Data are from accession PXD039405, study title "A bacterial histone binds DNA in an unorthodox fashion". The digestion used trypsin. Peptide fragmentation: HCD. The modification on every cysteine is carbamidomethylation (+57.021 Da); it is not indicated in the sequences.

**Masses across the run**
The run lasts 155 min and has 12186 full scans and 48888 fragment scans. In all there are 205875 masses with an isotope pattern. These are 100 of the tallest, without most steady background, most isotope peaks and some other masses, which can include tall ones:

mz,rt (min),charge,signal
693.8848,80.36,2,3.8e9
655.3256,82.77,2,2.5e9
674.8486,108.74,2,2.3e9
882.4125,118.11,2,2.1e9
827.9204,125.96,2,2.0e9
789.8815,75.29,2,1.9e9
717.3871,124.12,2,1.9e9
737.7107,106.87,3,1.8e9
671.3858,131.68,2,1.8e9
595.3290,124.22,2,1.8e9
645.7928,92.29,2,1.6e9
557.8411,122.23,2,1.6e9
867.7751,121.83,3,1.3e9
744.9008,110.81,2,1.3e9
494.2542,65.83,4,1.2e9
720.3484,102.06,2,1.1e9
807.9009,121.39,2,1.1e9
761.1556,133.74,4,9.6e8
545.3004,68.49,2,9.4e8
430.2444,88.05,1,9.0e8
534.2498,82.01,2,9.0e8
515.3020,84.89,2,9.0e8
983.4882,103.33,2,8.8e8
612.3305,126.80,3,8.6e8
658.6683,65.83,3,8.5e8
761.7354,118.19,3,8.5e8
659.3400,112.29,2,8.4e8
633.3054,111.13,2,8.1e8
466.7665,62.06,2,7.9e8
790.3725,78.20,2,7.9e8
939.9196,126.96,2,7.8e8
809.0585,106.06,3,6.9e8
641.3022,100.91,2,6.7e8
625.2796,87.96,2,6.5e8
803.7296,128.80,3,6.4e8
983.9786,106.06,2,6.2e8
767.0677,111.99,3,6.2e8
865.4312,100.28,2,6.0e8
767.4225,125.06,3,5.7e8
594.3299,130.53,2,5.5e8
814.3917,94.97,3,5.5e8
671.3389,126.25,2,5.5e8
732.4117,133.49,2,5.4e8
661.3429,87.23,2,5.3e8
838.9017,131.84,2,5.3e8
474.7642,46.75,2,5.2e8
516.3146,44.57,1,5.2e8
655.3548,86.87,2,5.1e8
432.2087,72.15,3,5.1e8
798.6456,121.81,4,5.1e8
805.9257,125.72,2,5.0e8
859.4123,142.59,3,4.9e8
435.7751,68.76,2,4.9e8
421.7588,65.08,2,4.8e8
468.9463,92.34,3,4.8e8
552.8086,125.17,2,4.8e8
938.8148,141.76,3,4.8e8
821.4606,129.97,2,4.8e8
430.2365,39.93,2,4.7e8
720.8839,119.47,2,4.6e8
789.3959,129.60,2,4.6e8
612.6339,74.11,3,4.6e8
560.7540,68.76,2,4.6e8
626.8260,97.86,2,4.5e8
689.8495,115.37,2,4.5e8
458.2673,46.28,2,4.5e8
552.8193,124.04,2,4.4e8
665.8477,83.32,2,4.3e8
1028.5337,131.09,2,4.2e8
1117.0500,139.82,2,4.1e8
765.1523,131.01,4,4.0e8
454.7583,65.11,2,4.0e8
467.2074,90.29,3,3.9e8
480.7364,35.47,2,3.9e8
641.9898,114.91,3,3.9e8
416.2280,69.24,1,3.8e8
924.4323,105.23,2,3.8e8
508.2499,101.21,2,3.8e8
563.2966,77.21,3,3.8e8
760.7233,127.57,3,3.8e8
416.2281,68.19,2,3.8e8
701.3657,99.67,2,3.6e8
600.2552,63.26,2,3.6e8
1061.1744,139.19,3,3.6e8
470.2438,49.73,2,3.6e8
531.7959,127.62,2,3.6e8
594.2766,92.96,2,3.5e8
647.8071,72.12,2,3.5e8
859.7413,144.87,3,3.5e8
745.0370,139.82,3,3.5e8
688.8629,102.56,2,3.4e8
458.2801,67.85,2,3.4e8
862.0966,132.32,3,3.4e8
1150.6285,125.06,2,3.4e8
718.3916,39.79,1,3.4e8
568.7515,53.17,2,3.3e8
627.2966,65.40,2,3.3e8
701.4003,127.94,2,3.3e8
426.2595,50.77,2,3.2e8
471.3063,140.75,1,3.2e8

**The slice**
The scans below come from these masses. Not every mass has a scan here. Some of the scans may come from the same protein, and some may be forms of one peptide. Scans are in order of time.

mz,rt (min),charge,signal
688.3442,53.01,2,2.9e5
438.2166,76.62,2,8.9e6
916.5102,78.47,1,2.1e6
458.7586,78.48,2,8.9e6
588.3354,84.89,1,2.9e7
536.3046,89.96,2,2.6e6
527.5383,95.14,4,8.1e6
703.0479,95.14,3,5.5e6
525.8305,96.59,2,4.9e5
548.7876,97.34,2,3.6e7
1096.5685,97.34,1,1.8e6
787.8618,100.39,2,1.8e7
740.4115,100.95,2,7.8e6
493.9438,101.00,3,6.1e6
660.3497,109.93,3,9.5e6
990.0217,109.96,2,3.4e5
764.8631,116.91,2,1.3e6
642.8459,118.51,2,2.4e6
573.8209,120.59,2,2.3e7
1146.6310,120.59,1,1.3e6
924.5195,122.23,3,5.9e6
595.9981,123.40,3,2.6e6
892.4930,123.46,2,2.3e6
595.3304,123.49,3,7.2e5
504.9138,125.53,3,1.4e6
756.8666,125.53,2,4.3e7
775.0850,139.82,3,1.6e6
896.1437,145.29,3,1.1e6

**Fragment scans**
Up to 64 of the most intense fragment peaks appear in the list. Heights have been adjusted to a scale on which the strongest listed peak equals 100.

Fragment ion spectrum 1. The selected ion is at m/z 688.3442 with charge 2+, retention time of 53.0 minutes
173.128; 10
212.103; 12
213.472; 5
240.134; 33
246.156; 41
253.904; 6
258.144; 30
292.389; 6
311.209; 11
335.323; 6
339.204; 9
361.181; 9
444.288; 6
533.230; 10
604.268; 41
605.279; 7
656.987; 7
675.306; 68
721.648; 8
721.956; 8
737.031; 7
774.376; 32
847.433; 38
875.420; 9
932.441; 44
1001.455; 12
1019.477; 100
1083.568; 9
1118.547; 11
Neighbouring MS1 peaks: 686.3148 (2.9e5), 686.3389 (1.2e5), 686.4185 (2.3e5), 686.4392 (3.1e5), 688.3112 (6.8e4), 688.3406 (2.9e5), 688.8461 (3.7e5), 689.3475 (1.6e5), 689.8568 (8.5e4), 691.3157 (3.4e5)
Ion assignments:
| m/z | ion |
|---|---|
| 246.156 | y2+ |
| 361.181 | y3+ |
| 533.230 | y5+ |
| 604.268 | y6+ |
| 675.306 | y7+ |
| 774.376 | y8+ |
| 875.420 | y9+ |
| 932.441 | y10+ |
| 1019.477 | y11+ |
| 1118.547 | y12+ |
| 258.144 | b3+ |
| 1001.455 | y11-H2O+ |
| 240.134 | b3-H2O+ |
| 339.204 | b4-H2O+ |
Top candidate: VGTVSGTVAAGDDAR, confident, 99%

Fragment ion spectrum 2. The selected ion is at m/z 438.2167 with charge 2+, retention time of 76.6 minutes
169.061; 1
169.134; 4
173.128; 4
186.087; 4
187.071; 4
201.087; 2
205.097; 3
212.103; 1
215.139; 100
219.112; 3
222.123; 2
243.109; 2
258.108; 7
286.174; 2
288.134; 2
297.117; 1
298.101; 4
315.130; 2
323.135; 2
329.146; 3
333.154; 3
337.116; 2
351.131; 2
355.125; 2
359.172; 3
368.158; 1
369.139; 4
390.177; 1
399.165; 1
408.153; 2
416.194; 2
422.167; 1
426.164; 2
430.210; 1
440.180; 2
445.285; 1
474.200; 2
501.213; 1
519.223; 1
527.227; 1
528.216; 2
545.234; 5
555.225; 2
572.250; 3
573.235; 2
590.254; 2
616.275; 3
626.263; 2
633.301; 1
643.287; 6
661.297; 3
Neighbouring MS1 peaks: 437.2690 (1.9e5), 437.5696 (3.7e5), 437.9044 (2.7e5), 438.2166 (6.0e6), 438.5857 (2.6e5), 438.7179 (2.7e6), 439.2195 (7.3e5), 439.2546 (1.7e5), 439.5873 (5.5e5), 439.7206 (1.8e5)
Ion assignments: nothing assigned
Top candidate: no peptide assigned

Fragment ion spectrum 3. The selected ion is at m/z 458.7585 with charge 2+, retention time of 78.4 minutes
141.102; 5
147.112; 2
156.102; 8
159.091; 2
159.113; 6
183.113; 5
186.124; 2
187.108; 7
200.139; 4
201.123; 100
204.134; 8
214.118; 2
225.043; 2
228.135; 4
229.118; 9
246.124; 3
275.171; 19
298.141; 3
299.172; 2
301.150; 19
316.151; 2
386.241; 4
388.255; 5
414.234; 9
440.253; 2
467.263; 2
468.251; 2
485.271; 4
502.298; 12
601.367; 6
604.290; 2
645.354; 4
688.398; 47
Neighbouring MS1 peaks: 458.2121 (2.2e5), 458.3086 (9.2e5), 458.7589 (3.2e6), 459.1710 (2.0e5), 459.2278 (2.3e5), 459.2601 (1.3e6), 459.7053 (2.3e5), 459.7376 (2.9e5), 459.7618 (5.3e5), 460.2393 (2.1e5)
Ion assignments:
| m/z | ion |
|---|---|
| 147.112 | y1+ |
| 204.134 | y2+ |
| 275.171 | y3+ |
| 388.255 | y4+ |
| 502.298 | y5+ |
| 601.367 | y6+ |
| 688.398 | y7+ |
| 229.118 | b2+ |
| 316.151 | b3+ |
| 186.124 | y2-H2O+ |
| 187.108 | y2-NH3+ |
| 485.271 | y5-NH3+ |
| 298.141 | b3-H2O+ |
| 201.123 | a2+ |
| 200.139 | internal NI-CO |
| 214.118 | internal VN |
| 228.135 | internal NI |
| 299.172 | internal NIA |
| 301.150 | internal SVN |
| 414.234 | internal ISVN |
Top candidate: DISVNIAGK, confident, 99%

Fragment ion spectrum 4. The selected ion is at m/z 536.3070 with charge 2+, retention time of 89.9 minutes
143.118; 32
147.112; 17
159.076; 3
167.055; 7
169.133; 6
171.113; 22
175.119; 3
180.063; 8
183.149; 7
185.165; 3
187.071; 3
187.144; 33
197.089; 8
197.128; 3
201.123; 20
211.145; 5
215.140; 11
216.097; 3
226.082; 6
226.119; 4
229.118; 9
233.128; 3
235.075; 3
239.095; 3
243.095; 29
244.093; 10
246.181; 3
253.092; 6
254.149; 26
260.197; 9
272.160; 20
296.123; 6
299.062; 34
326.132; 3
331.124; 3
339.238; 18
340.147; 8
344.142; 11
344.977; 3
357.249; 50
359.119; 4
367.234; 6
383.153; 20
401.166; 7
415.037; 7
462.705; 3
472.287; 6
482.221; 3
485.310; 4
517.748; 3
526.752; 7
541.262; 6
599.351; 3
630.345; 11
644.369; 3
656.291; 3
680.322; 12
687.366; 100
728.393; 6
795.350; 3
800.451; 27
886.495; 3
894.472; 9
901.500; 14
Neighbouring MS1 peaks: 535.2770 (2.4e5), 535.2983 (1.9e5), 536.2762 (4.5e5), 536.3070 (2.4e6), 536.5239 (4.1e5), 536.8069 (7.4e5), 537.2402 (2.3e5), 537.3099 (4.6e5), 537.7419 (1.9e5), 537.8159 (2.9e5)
Ion assignments:
| m/z | ion |
|---|---|
| 147.112 | y1+ |
| 260.197 | y2+ |
| 357.249 | y3+ |
| 630.345 | y6+ |
| 687.366 | y7+ |
| 800.451 | y8+ |
| 901.500 | y9+ |
| 171.113 | b2+ |
| 272.160 | b3+ |
| 339.238 | y3-H2O+ |
| 254.149 | b3-H2O+ |
| 367.234 | b4-H2O+ |
| 143.118 | a2+ |
| 159.076 | internal GT |
| 183.149 | internal PL-CO |
| 187.144 | internal LT-CO |
| 197.128 | internal LT-H2O |
| 211.145 | internal PL |
| 215.140 | internal LT |
| 216.097 | internal GGT |
| 331.124 | internal GGTD |
Top candidate: GLTIGGTDPLK, confident, 99%

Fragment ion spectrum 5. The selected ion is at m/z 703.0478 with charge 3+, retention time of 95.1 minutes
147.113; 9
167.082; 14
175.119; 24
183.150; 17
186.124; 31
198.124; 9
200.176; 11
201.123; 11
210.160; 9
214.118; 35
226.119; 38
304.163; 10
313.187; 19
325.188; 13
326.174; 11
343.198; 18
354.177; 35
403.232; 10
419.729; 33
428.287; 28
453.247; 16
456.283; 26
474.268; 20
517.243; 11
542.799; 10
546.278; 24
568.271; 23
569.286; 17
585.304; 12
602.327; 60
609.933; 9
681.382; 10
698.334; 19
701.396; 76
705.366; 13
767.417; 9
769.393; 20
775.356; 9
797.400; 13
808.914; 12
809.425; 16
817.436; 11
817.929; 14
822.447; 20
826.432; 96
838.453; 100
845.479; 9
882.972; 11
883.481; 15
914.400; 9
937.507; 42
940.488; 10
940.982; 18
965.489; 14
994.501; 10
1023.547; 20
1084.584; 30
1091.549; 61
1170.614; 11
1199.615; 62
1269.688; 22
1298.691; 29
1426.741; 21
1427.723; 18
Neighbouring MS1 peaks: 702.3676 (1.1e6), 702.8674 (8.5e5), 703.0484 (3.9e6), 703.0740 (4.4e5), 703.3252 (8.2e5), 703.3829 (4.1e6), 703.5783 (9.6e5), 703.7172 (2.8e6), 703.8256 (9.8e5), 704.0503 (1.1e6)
Ion assignments:
| m/z | ion |
|---|---|
| 175.119 | y1+ |
| 304.163 | y2+ |
| 403.232 | y3+ |
| 474.268 | y4+ |
| 602.327 | y5+ |
| 701.396 | y6+ |
| 838.453 | y7+ |
| 419.729 | y7++ |
| 1084.584 | y9+ |
| 542.799 | y9++ |
| 1199.615 | y10+ |
| 1298.691 | y11+ |
| 1426.741 | y12+ |
| 826.432 | y14++ |
| 882.972 | y15++ |
| 940.488 | y16++ |
| 343.198 | b3+ |
| 456.283 | b4+ |
| 1023.547 | b9+ |
| 1170.614 | b10+ |
| 1269.688 | b11+ |
| 817.436 | b14++ |
| 585.304 | y5-NH3+ |
| 705.366 | y12-NH3++ |
| 769.393 | y13-NH3++ |
| 817.929 | y14-NH3++ |
| 210.160 | b2-H2O+ |
| 325.188 | b3-H2O+ |
| 326.174 | b3-NH3+ |
| 808.914 | b14-NH3++ |
| 200.176 | a2+ |
| 428.287 | a4+ |
| 198.124 | internal PQ-CO |
| 226.119 | internal PQ |
| 354.177 | internal PQQ |
| 453.247 | internal PQQV |
| 568.271 | internal PQQVD |
| 883.481 | y15++ isotope |
| 940.982 | y16++ isotope |
Top candidate: KVDLPQQVDFVHVQAVER, confident, 99%
Further peaks fit a co-eluting peptide: NVVPGDGVITGYGR, 2+, precursor 702.37. Ions: b2+ 214.118, b3+ 313.187, y8+ 822.447, y10+ 994.501, y11+ 1091.549

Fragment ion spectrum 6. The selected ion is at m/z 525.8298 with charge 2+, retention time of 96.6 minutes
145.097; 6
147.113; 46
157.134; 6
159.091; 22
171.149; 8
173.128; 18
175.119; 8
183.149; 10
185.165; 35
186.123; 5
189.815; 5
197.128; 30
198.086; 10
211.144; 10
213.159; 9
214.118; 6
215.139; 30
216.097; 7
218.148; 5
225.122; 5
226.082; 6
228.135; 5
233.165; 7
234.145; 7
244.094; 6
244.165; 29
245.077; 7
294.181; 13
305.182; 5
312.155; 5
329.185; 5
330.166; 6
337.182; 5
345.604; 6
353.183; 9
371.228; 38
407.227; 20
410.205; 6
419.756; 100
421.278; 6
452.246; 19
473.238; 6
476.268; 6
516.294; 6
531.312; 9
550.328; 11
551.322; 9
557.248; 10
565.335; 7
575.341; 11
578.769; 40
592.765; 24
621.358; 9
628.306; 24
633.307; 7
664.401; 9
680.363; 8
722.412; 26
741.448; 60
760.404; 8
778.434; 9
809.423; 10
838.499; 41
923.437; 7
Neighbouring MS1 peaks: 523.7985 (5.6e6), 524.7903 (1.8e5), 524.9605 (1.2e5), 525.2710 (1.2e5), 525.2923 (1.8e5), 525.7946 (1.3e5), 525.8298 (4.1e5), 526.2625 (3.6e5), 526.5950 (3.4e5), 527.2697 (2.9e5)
Ion assignments:
| m/z | ion |
|---|---|
| 147.113 | y1+ |
| 218.148 | y2+ |
| 531.312 | y5+ |
| 741.448 | y7+ |
| 371.228 | y7++ |
| 838.499 | y8+ |
| 419.756 | y8++ |
| 213.159 | b2+ |
| 185.165 | a2+ |
| 294.181 | internal VPP |
| 421.278 | internal PPLI |
| 621.358 | internal PPLIEA |
Top candidate: LVPPLIEAAK, doubtful, 35%; or other, leaning, 65%

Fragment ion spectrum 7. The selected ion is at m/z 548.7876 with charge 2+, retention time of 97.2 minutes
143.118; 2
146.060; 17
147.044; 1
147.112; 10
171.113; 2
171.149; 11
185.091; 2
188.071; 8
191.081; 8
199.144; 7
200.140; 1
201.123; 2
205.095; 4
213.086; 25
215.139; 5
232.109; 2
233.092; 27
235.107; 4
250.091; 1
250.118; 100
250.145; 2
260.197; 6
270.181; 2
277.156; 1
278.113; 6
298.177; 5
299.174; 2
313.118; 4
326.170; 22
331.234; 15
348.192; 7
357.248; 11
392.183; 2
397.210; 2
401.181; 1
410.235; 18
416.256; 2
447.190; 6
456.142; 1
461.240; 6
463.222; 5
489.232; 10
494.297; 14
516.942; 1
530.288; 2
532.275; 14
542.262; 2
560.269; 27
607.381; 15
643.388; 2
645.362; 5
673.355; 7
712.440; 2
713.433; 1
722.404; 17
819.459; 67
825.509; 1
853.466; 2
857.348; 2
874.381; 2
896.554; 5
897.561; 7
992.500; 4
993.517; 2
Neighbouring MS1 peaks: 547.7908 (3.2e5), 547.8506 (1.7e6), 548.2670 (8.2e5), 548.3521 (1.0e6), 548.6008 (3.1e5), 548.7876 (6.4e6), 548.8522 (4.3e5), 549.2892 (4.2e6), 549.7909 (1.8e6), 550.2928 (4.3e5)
Ion assignments:
| m/z | ion |
|---|---|
| 147.112 | y1+ |
| 260.197 | y2+ |
| 331.234 | y3+ |
| 494.297 | y4+ |
| 607.381 | y5+ |
| 722.404 | y6+ |
| 819.459 | y7+ |
| 410.235 | y7++ |
| 278.113 | b2+ |
| 250.118 | a2+ |
| 185.091 | internal PD-CO |
| 213.086 | internal PD |
| 235.107 | internal YA |
| 277.156 | internal IY |
| 326.170 | internal PDI |
| 348.192 | internal IYA |
| 392.183 | internal DIY |
| 489.232 | internal YPDI |
| 560.269 | internal PDIYA |
| 673.355 | internal PDIYAL |
Top candidate: NYPDIYALK, confident, 99%

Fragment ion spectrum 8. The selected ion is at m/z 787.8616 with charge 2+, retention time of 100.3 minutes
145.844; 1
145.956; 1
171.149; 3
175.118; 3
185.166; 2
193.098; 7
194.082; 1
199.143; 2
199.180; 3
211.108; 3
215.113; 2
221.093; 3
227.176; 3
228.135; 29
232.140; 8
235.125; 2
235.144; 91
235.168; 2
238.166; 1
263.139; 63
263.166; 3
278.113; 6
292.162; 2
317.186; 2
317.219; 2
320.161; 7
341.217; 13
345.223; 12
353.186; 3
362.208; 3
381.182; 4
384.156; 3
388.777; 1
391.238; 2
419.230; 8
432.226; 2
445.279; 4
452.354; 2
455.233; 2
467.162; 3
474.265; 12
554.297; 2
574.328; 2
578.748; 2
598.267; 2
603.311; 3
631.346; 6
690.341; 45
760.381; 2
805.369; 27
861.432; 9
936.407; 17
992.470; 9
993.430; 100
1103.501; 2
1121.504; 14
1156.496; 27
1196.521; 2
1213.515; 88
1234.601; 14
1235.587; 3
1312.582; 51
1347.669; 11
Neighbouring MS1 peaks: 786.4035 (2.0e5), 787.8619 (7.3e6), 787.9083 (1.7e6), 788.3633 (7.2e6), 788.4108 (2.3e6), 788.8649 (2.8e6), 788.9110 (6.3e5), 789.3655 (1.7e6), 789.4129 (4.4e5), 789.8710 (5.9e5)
Ion assignments:
| m/z | ion |
|---|---|
| 175.118 | y1+ |
| 232.140 | y2+ |
| 345.223 | y3+ |
| 474.265 | y4+ |
| 603.311 | y5+ |
| 690.341 | y6+ |
| 805.369 | y7+ |
| 936.407 | y8+ |
| 993.430 | y9+ |
| 1156.496 | y10+ |
| 578.748 | y10++ |
| 1213.515 | y11+ |
| 1312.582 | y12+ |
| 263.139 | b2+ |
| 362.208 | b3+ |
| 419.230 | b4+ |
| 215.113 | y2-NH3+ |
| 235.144 | a2+ |
| 171.149 | internal VV-CO |
| 193.098 | internal GY-CO |
| 199.143 | internal VV |
| 221.093 | internal GY |
| 278.113 | internal GYG |
| 320.161 | internal VGY |
| 467.162 | internal YGMD |
Top candidate: YVVGYGMDSEELGR, fairly confident, 85%; or YVVGYGMDSEEIGR, doubtful, 10%
I/L variants: identical fragment masses.
Further peaks fit a co-eluting peptide: VQIIEMTEGEGAGIK, 2+, precursor 787.91. Ions: b2+ 228.135, y3+ 317.219, b3+ 341.217, y5+ 445.279, y8+ 760.381, y9+ 861.432, y10+ 992.470, y12+ 1234.601

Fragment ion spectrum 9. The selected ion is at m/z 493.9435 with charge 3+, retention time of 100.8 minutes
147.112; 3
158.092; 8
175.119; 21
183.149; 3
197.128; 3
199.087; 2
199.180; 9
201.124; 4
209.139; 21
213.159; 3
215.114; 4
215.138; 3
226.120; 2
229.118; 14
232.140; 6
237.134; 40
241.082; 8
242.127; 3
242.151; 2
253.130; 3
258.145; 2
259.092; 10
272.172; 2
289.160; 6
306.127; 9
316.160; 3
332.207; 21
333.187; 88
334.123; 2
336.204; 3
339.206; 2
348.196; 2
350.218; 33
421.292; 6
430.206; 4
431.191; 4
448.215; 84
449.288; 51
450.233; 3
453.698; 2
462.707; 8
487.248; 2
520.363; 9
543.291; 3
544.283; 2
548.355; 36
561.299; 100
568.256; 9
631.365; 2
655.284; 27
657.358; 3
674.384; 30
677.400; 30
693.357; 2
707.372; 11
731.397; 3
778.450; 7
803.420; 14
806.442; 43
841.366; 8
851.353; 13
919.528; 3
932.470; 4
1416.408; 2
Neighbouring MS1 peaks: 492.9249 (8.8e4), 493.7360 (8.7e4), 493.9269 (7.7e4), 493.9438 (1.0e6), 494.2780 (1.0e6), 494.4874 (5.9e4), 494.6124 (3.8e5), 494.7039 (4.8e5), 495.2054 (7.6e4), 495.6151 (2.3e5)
Ion assignments:
| m/z | ion |
|---|---|
| 175.119 | y1+ |
| 232.140 | y2+ |
| 333.187 | y3+ |
| 448.215 | y4+ |
| 561.299 | y5+ |
| 674.384 | y6+ |
| 803.420 | y7+ |
| 932.470 | y8+ |
| 237.134 | b2+ |
| 350.218 | b3+ |
| 449.288 | b4+ |
| 548.355 | b5+ |
| 677.400 | b6+ |
| 339.206 | b6++ |
| 806.442 | b7+ |
| 919.528 | b8+ |
| 158.092 | y1-NH3+ |
| 215.114 | y2-NH3+ |
| 316.160 | y3-NH3+ |
| 430.206 | y4-H2O+ |
| 431.191 | y4-NH3+ |
| 543.291 | y5-H2O+ |
| 657.358 | y6-NH3+ |
| 332.207 | b3-H2O+ |
| 209.139 | a2+ |
| 421.292 | a4+ |
| 520.363 | a5+ |
| 778.450 | a7+ |
| 201.124 | internal VE-CO |
| 213.159 | internal VI |
| 229.118 | internal VE |
| 241.082 | internal EE-H2O |
| 259.092 | internal EE |
Top candidate: HVIVVEEIIDTGR, confident, 99%

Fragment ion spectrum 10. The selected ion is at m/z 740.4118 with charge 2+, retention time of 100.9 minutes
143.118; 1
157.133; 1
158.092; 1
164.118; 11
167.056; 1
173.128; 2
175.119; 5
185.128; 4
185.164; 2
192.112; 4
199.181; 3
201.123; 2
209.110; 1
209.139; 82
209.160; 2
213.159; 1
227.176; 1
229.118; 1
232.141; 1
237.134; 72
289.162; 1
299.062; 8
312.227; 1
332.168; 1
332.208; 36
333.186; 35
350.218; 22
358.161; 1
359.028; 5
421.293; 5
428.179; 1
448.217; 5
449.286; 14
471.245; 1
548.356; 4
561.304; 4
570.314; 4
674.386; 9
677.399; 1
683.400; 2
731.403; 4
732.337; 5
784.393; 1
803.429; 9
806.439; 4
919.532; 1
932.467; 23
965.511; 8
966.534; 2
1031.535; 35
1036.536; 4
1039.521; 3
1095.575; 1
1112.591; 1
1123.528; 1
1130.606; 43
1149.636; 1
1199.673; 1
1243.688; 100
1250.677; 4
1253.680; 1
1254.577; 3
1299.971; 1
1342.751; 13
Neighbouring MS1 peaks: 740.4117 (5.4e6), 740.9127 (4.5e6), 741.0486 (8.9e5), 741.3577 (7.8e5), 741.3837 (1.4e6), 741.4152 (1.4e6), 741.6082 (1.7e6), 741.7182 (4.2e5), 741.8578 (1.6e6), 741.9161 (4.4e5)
The same neutral mass as scan 9, at another charge and at about the same time. Recurring here: that scan's y1+, y2+, y3+, y4+, y5+, y6+, y7+ and y8+.
Ion assignments:
| m/z | ion |
|---|---|
| 175.119 | y1+ |
| 232.141 | y2+ |
| 333.186 | y3+ |
| 448.217 | y4+ |
| 561.304 | y5+ |
| 674.386 | y6+ |
| 803.429 | y7+ |
| 932.467 | y8+ |
| 1031.535 | y9+ |
| 1130.606 | y10+ |
| 1243.688 | y11+ |
| 1342.751 | y12+ |
| 237.134 | b2+ |
| 350.218 | b3+ |
| 449.286 | b4+ |
| 548.356 | b5+ |
| 677.399 | b6+ |
| 806.439 | b7+ |
| 919.532 | b8+ |
| 158.092 | y1-NH3+ |
| 1112.591 | y10-H2O+ |
| 332.208 | b3-H2O+ |
| 209.139 | a2+ |
| 421.293 | a4+ |
| 731.403 | precursor-H2O++ |
| 185.164 | internal VI-CO |
| 199.181 | internal II-CO |
| 201.123 | internal VE-CO |
| 213.159 | internal VI |
| 227.176 | internal II |
| 229.118 | internal VE |
| 312.227 | internal VIV |
| 358.161 | internal VEE |
| 471.245 | internal VEEI |
Top candidate: HVIVVEEIIDTGR, confident, 99%

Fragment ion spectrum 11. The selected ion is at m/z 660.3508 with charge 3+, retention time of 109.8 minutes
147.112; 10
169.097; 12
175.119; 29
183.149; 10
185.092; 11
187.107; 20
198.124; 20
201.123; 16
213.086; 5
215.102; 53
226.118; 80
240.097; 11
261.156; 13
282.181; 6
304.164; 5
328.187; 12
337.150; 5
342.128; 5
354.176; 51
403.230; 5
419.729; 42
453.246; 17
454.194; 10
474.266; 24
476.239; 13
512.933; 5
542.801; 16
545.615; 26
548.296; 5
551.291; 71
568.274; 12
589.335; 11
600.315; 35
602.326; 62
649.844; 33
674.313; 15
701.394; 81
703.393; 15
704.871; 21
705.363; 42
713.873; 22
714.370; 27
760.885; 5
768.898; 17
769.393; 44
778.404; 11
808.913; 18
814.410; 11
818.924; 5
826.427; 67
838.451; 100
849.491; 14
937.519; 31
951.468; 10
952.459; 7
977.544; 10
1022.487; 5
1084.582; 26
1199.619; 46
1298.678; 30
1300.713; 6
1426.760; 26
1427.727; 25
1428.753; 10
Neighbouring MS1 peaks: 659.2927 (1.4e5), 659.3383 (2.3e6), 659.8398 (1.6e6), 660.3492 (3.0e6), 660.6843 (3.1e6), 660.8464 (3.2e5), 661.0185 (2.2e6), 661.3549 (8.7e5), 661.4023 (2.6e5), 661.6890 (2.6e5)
Relative to scan 5, this peptide measures about 128.09 Da lighter. Shared peaks include scan 5's y6+, y7+, y7++, y9+, y9++, y10+, y11+ and y14++. Shifted by that mass: scan 5's b3+ to 215.102 (b2+ here), b4+ to 328.187 (b3+ here).
Ion assignments:
| m/z | ion |
|---|---|
| 175.119 | y1+ |
| 304.164 | y2+ |
| 403.230 | y3+ |
| 474.266 | y4+ |
| 602.326 | y5+ |
| 701.394 | y6+ |
| 838.451 | y7+ |
| 419.729 | y7++ |
| 937.519 | y8+ |
| 1084.582 | y9+ |
| 542.801 | y9++ |
| 1199.619 | y10+ |
| 600.315 | y10++ |
| 1298.678 | y11+ |
| 649.844 | y11++ |
| 713.873 | y12++ |
| 826.427 | y14++ |
| 551.291 | y14+++ |
| 215.102 | b2+ |
| 328.187 | b3+ |
| 704.871 | y12-H2O++ |
| 705.363 | y12-NH3++ |
| 768.898 | y13-H2O++ |
| 769.393 | y13-NH3++ |
| 187.107 | a2+ |
| 198.124 | internal PQ-CO |
| 226.118 | internal PQ |
| 354.176 | internal PQQ |
| 453.246 | internal PQQV |
| 568.274 | internal PQQVD |
| 714.370 | y12++ isotope |
Top candidate: VDLPQQVDFVHVQAVER, confident, 99%

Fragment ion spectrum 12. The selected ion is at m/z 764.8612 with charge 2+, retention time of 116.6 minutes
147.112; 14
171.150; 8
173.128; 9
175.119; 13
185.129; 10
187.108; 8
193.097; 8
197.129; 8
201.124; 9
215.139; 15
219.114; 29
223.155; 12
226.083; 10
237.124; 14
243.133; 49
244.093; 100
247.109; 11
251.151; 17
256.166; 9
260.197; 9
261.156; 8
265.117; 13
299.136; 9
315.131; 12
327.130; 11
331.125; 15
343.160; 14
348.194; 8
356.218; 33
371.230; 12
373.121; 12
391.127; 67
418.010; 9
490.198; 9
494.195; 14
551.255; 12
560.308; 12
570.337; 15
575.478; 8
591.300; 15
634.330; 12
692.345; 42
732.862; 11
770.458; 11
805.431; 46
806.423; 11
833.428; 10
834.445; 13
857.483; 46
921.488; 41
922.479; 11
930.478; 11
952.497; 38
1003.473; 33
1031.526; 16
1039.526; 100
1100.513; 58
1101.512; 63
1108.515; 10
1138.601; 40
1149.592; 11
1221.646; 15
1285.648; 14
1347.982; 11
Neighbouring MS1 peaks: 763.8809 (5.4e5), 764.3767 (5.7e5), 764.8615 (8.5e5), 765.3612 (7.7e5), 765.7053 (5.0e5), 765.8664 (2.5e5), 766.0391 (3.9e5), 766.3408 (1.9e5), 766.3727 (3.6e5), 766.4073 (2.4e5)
Ion assignments:
| m/z | ion |
|---|---|
| 147.112 | y1+ |
| 260.197 | y2+ |
| 591.300 | y5+ |
| 692.345 | y6+ |
| 805.431 | y7+ |
| 952.497 | y8+ |
| 1039.526 | y9+ |
| 1138.601 | y10+ |
| 1285.648 | y11+ |
| 244.093 | b2+ |
| 391.127 | b3+ |
| 490.198 | b4+ |
| 371.230 | y3-H2O+ |
| 226.083 | b2-H2O+ |
| 327.130 | b3-CH4SO+ |
| 373.121 | b3-H2O+ |
| 732.862 | precursor-CH4SO++ |
| 348.194 | internal SFL |
Top candidate: DQM(ox)VSFLTSDEIK, confident, 99%

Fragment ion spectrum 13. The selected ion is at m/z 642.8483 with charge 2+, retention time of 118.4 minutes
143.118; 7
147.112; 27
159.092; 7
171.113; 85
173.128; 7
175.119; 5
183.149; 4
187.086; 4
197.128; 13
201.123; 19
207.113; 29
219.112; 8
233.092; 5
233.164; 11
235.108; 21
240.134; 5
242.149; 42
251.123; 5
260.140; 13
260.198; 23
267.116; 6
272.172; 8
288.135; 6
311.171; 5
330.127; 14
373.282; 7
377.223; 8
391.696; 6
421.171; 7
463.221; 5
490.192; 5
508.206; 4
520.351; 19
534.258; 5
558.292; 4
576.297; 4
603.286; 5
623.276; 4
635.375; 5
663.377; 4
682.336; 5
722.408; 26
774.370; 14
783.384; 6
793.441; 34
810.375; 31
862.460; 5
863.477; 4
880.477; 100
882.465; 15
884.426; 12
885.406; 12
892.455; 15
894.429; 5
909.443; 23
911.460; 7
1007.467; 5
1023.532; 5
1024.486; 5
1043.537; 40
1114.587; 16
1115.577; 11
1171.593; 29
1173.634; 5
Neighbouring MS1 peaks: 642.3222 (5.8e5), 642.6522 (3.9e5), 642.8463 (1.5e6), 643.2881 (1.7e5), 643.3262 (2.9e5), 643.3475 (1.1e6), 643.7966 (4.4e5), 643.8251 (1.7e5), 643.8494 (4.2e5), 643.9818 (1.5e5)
Ion assignments:
| m/z | ion |
|---|---|
| 147.112 | y1+ |
| 260.198 | y2+ |
| 373.282 | y3+ |
| 520.351 | y4+ |
| 635.375 | y5+ |
| 722.408 | y6+ |
| 793.441 | y7+ |
| 880.477 | y8+ |
| 1043.537 | y9+ |
| 1114.587 | y10+ |
| 1171.593 | y11+ |
| 171.113 | b2+ |
| 242.149 | b3+ |
| 862.460 | y8-H2O+ |
| 1007.467 | b10-H2O+ |
| 143.118 | a2+ |
| 207.113 | internal AY-CO |
| 235.108 | internal AY |
| 421.171 | internal ASDF |
| 463.221 | internal SDFL |
Top candidate: LGAYSASDFLLK, confident, 99%

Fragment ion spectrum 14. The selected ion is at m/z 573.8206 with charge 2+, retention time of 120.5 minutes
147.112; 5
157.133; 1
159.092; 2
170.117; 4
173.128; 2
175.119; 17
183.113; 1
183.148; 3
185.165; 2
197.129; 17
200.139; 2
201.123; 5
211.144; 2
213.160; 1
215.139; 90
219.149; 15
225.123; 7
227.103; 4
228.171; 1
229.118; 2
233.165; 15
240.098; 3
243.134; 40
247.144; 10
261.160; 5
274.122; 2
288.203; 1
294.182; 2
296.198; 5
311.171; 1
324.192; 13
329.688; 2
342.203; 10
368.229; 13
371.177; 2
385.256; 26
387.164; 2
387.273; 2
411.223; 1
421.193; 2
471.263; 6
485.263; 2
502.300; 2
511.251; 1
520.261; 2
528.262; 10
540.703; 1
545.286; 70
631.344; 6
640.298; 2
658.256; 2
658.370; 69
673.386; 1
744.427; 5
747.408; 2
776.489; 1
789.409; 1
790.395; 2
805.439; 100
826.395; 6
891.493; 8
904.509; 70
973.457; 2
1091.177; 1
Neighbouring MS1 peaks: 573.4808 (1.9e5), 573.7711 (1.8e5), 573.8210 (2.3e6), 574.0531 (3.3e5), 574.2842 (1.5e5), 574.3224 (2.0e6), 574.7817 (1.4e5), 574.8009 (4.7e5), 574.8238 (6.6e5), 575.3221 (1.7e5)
Ion assignments:
| m/z | ion |
|---|---|
| 175.119 | y1+ |
| 288.203 | y2+ |
| 385.256 | y3+ |
| 545.286 | y4+ |
| 658.370 | y5+ |
| 329.688 | y5++ |
| 805.439 | y6+ |
| 904.509 | y7+ |
| 243.134 | b2+ |
| 342.203 | b3+ |
| 368.229 | y3-NH3+ |
| 528.262 | y4-NH3+ |
| 225.123 | b2-H2O+ |
| 324.192 | b3-H2O+ |
| 471.263 | b4-H2O+ |
| 215.139 | a2+ |
| 183.148 | internal PL-CO |
| 185.165 | internal IV-CO |
| 211.144 | internal PL |
| 213.160 | internal IV |
| 219.149 | internal VF-CO |
| 233.165 | internal FI-CO |
| 247.144 | internal VF |
| 261.160 | internal FI |
| 274.122 | internal IC |
| 371.177 | internal ICP |
| 421.193 | internal FIC |
| 520.261 | internal VFIC |
Top candidate: EIVFICPLR, confident, 99%

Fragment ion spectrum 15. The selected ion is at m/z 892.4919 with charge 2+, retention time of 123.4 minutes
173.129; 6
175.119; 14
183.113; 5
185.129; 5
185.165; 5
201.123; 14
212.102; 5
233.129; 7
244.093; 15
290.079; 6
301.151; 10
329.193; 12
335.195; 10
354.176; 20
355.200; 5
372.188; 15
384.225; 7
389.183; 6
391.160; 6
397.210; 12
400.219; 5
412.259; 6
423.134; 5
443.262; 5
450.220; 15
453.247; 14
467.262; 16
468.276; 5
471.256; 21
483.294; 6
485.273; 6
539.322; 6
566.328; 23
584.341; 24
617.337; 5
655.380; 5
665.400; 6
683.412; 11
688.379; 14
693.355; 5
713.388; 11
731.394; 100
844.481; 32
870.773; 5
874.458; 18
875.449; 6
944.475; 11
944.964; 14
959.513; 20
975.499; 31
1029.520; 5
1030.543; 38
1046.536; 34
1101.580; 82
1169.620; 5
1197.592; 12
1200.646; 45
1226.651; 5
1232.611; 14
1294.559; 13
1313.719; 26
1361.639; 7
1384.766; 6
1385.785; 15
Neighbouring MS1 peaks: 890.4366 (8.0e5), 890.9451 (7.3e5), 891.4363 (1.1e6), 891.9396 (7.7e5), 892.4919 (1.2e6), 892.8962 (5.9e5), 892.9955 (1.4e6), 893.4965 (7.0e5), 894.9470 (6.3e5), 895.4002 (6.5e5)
Ion assignments:
| m/z | ion |
|---|---|
| 335.195 | y3+ |
| 450.220 | y4+ |
| 731.394 | y7+ |
| 844.481 | y8+ |
| 959.513 | y9+ |
| 1030.543 | y10+ |
| 1101.580 | y11+ |
| 1200.646 | y12+ |
| 1313.719 | y13+ |
| 1384.766 | y14+ |
| 201.123 | b2+ |
| 400.219 | b5+ |
| 471.256 | b6+ |
| 584.341 | b7+ |
| 683.412 | b8+ |
| 713.388 | y7-H2O+ |
| 183.113 | b2-H2O+ |
| 453.247 | b6-H2O+ |
| 566.328 | b7-H2O+ |
| 665.400 | b8-H2O+ |
| 173.129 | a2+ |
| 443.262 | a6+ |
| 185.129 | internal AL |
| 301.151 | internal TAGA |
| 397.210 | internal ADIP |
Top candidate: VTAGAALVAADIPALDTSK, confident, 99%
Further peaks fit a co-eluting peptide: FDCEWATWANGTAVR, 2+, precursor 892.40. Ions: y1+ 175.119, b3+ 423.134, y6+ 617.337, y7+ 688.379, y8+ 874.458, y9+ 975.499, y10+ 1046.536, y11+ 1232.611

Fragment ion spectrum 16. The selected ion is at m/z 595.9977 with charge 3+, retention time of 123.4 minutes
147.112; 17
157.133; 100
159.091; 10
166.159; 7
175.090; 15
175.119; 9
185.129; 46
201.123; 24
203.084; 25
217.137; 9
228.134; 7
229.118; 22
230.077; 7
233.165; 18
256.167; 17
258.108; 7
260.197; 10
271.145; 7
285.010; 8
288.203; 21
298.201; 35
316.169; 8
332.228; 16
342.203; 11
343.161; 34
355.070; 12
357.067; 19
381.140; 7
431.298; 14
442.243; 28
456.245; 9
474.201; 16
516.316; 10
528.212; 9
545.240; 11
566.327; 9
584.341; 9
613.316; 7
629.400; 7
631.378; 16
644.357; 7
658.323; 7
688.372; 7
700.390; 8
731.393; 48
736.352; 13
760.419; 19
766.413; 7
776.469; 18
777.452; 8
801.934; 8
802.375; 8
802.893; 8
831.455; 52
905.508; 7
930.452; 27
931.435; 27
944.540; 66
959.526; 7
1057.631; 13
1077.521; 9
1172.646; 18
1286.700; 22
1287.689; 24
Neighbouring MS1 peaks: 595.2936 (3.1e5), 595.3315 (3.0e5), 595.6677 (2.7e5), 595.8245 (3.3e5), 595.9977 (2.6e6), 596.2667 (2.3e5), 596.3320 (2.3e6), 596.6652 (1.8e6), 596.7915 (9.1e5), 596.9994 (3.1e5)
Ion assignments:
| m/z | ion |
|---|---|
| 147.112 | y1+ |
| 731.393 | y7+ |
| 201.123 | b2+ |
| 584.341 | b7+ |
| 159.091 | y3-H2O++ |
| 566.327 | b7-H2O+ |
Top candidate: VTAGAALVAADIPALDTSK selected as M+2, tentative, 55%; or other, tentative, 45%

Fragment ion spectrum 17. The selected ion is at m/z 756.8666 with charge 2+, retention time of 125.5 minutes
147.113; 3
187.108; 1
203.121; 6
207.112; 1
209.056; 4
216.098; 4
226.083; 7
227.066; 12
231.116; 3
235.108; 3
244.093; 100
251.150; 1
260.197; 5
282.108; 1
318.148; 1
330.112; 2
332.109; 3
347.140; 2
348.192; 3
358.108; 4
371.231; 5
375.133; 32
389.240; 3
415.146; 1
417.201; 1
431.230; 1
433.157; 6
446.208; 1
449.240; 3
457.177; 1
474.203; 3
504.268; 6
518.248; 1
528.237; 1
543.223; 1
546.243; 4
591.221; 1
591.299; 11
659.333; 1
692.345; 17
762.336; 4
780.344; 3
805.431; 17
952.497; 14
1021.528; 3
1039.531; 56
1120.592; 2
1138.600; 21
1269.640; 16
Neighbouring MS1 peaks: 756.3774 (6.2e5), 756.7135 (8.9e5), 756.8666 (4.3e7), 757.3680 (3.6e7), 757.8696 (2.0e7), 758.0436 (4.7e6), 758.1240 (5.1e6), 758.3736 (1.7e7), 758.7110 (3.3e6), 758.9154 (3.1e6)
Against scan 12, this peptide measures about 15.99 Da lighter. Shared peaks include that scan's y1+, y2+, y5+, y6+, y7+, y8+, y9+ and y10+. Moved by the same mass: scan 12's b3+ to 375.133, b4+ to 474.203, y11+ to 1269.640.
Ion assignments:
| m/z | ion |
|---|---|
| 147.113 | y1+ |
| 260.197 | y2+ |
| 389.240 | y3+ |
| 504.268 | y4+ |
| 591.299 | y5+ |
| 692.345 | y6+ |
| 805.431 | y7+ |
| 952.497 | y8+ |
| 1039.531 | y9+ |
| 1138.600 | y10+ |
| 1269.640 | y11+ |
| 244.093 | b2+ |
| 375.133 | b3+ |
| 474.203 | b4+ |
| 371.231 | y3-H2O+ |
| 1021.528 | y9-H2O+ |
| 1120.592 | y10-H2O+ |
| 226.083 | b2-H2O+ |
| 227.066 | b2-NH3+ |
| 358.108 | b3-NH3+ |
| 457.177 | b4-NH3+ |
| 543.223 | b5-H2O+ |
| 216.098 | a2+ |
| 347.140 | a3+ |
| 446.208 | a4+ |
| 187.108 | internal VS |
| 203.121 | internal MV-CO |
| 207.112 | internal SF-CO |
| 231.116 | internal MV |
| 235.108 | internal SF |
| 318.148 | internal MVS |
| 332.109 | internal SDE |
| 348.192 | internal SFL |
| 417.201 | internal LTSD |
| 433.157 | internal TSDE |
| 449.240 | internal SFLT |
Top candidate: DQMVSFLTSDEIK, confident, 99%

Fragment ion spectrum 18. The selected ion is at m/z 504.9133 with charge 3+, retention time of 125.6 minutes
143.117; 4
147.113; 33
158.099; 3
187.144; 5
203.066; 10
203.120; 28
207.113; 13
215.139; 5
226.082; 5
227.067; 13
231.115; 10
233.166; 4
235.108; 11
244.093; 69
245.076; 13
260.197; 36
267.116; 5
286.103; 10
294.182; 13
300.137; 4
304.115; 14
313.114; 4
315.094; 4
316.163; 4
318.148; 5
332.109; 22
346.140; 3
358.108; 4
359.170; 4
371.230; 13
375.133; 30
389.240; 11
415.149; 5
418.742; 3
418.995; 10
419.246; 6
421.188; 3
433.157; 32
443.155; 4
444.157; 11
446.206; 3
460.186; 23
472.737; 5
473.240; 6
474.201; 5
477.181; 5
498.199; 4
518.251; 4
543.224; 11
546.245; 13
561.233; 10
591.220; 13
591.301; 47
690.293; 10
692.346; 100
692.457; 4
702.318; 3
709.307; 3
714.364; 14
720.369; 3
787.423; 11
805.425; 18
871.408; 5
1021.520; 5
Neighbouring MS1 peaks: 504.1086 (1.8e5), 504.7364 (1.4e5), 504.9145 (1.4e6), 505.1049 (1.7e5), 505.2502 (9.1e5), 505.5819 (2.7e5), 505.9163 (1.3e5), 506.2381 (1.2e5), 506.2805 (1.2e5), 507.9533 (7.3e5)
Same neutral mass as scan 17, at another charge and at about the same time. The peaks in common include that scan's b3+, b4+, y1+, y2+, y3+, y5+, y6+ and y7+.
Ion assignments:
| m/z | ion |
|---|---|
| 147.113 | y1+ |
| 260.197 | y2+ |
| 389.240 | y3+ |
| 591.301 | y5+ |
| 692.346 | y6+ |
| 805.425 | y7+ |
| 244.093 | b2+ |
| 375.133 | b3+ |
| 474.201 | b4+ |
| 561.233 | b5+ |
| 371.230 | y3-H2O+ |
| 787.423 | y7-H2O+ |
| 1021.520 | y9-H2O+ |
| 226.082 | b2-H2O+ |
| 227.067 | b2-NH3+ |
| 358.108 | b3-NH3+ |
| 543.224 | b5-H2O+ |
| 690.293 | b6-H2O+ |
| 446.206 | a4+ |
| 187.144 | internal LT-CO |
| 203.066 | internal SD |
| 203.120 | internal MV-CO |
| 207.113 | internal SF-CO |
| 215.139 | internal LT |
| 231.115 | internal MV |
| 235.108 | internal SF |
| 245.076 | internal DE |
| 286.103 | internal TSD-H2O |
| 300.137 | internal MVS-H2O |
| 304.115 | internal TSD |
| 318.148 | internal MVS |
| 332.109 | internal SDE |
| 433.157 | internal TSDE |
Top candidate: DQMVSFLTSDEIK, confident, 99%

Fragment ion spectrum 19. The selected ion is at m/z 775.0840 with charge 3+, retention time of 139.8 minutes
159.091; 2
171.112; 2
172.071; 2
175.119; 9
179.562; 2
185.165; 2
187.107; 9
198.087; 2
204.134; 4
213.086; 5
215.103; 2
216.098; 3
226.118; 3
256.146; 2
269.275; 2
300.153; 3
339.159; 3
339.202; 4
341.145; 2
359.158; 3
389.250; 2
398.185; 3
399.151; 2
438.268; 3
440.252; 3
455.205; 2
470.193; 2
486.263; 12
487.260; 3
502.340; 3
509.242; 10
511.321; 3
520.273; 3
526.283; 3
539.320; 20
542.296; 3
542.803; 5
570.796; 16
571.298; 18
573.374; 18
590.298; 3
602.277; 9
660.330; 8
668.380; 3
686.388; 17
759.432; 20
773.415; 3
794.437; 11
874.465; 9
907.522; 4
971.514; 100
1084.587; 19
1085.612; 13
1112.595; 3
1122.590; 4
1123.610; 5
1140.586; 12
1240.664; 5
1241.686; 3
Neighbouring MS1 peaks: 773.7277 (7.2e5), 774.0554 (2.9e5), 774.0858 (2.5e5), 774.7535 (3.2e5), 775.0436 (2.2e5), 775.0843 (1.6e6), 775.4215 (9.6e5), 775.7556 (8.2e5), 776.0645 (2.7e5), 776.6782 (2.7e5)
Ion assignments:
| m/z | ion |
|---|---|
| 175.119 | y1+ |
| 389.250 | y3+ |
| 502.340 | y4+ |
| 573.374 | y5+ |
| 759.432 | y7+ |
| 874.465 | y8+ |
| 971.514 | y9+ |
| 486.263 | y9++ |
| 1084.587 | y10+ |
| 542.803 | y10++ |
| 440.252 | b4+ |
| 539.320 | b5+ |
| 686.388 | b6+ |
| 1140.586 | b10+ |
| 668.380 | b6-H2O+ |
| 1122.590 | b10-H2O+ |
| 171.112 | a2+ |
| 511.321 | a5+ |
| 1112.595 | a10+ |
| 172.071 | internal NG |
| 213.086 | internal PD |
| 226.118 | internal PQ |
| 300.153 | internal DAI |
| 339.202 | internal PQL |
| 398.185 | internal PWN |
| 399.151 | internal PDAD |
| 455.205 | internal PWNG |
| 470.193 | internal PDADA |
| 159.091 | imm W |
Top candidate: TPQLVFPWNGVLPDADAITLR, confident, 99%

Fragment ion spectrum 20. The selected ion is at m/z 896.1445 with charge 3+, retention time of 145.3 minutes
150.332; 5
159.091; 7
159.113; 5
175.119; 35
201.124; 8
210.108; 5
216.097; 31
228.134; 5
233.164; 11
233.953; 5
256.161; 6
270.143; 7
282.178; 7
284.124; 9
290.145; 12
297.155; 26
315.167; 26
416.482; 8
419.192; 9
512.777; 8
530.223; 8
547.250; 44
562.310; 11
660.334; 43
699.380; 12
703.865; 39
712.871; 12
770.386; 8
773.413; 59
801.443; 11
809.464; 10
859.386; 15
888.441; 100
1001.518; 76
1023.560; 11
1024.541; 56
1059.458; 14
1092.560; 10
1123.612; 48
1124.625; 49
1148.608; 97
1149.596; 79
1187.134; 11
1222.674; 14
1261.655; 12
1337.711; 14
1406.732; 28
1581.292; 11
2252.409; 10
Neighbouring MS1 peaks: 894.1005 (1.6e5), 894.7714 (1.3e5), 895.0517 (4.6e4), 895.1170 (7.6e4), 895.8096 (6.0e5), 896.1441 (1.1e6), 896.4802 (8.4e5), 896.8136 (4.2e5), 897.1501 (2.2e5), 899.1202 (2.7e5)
Ion assignments:
| m/z | ion |
|---|---|
| 175.119 | y1+ |
| 290.145 | y2+ |
| 419.192 | y3+ |
| 547.250 | y4+ |
| 660.334 | y5+ |
| 773.413 | y6+ |
| 888.441 | y7+ |
| 1001.518 | y8+ |
| 1148.608 | y9+ |
| 1261.655 | y10+ |
| 216.097 | b2+ |
| 315.167 | b3+ |
| 699.380 | b6+ |
| 1024.541 | b9+ |
| 512.777 | b9++ |
| 1123.612 | b10+ |
| 562.310 | b10++ |
| 1222.674 | b11+ |
| 1337.711 | b12+ |
| 712.871 | b13++ |
| 530.223 | y4-NH3+ |
| 297.155 | b3-H2O+ |
| 1406.732 | b13-H2O+ |
| 703.865 | b13-H2O++ |
| 201.124 | internal TV |
| 1124.625 | b10+ isotope |
Top candidate: NTVVERPLDVVDSLFIDLLQEDR selected as M+1, confident, 99%

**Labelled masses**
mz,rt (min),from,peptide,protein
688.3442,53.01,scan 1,VGTVSGTVAAGDDAR,Phage related tail fibre protein (Q6MK48)
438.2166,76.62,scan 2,no label,-
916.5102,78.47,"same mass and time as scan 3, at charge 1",DISVNIAGK,hprT
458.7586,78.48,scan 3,DISVNIAGK,hprT
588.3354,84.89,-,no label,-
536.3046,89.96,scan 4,GLTIGGTDPLK,Phage related tail fibre protein (Q6MK48)
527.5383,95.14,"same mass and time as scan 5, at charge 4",KVDLPQQVDFVHVQAVER,hprT
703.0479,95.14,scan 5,KVDLPQQVDFVHVQAVER,hprT
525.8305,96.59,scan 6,LVPPLIEAAK (only a guess),"Phage related tail fibre protein (Q6MK48), if the peptide is right"
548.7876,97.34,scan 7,NYPDIYALK,hprT
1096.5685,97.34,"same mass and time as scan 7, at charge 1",NYPDIYALK,hprT
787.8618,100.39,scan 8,YVVGYGMDSEELGR,hprT
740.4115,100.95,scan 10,HVIVVEEIIDTGR,hprT
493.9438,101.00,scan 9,HVIVVEEIIDTGR,hprT
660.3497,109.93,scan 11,VDLPQQVDFVHVQAVER,hprT
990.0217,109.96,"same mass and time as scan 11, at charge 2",VDLPQQVDFVHVQAVER,hprT
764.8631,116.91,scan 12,DQM(ox)VSFLTSDEIK,hprT
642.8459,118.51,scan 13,LGAYSASDFLLK,Phage related tail fibre protein (Q6MK48)
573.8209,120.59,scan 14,EIVFICPLR,hprT
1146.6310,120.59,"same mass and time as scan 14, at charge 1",EIVFICPLR,hprT
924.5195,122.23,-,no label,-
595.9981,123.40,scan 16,VTAGAALVAADIPALDTSK selected as M+2 (uncertain),"Phage related tail fibre protein (Q6MK48), if the peptide is right"
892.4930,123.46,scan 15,VTAGAALVAADIPALDTSK,Phage related tail fibre protein (Q6MK48)
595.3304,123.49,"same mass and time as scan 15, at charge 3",VTAGAALVAADIPALDTSK,Phage related tail fibre protein (Q6MK48)
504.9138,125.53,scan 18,DQMVSFLTSDEIK,hprT
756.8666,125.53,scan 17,DQMVSFLTSDEIK,hprT
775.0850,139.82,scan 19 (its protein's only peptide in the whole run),TPQLVFPWNGVLPDADAITLR,DNA-binding domain-containing protein (Q6MM33) (rests on one peptide)
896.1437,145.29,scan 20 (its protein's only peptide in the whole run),NTVVERPLDVVDSLFIDLLQEDR selected as M+1,DNA-binding domain-containing protein (Q6MM33) (rests on one peptide)

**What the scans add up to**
- Scans 1, 4, 13 and 15: 4 peptides of Phage related tail fibre protein (Bd2565, Q6MK48). These scans cover residues 174-185, 242-256, 601-619 and 932-942 of its 1164 residues. Scans 6 and 16 may belong here too.
- Scans 3, 5, 7, 8, 9, 10, 11, 12, 14, 17 and 18: 8 peptides of Hypoxanthine phosphoribosyltransferase (hprT, Q6MRG3). These scans cover residues 6-18, 36-44, 56-73, 82-103 and 149-171 of its 172 residues.
- Scans 19 and 20: 2 peptides of DNA-binding domain-containing protein (Bd1814, Q6MM33). These scans cover residues 7-27 and 217-239 of its 283 residues.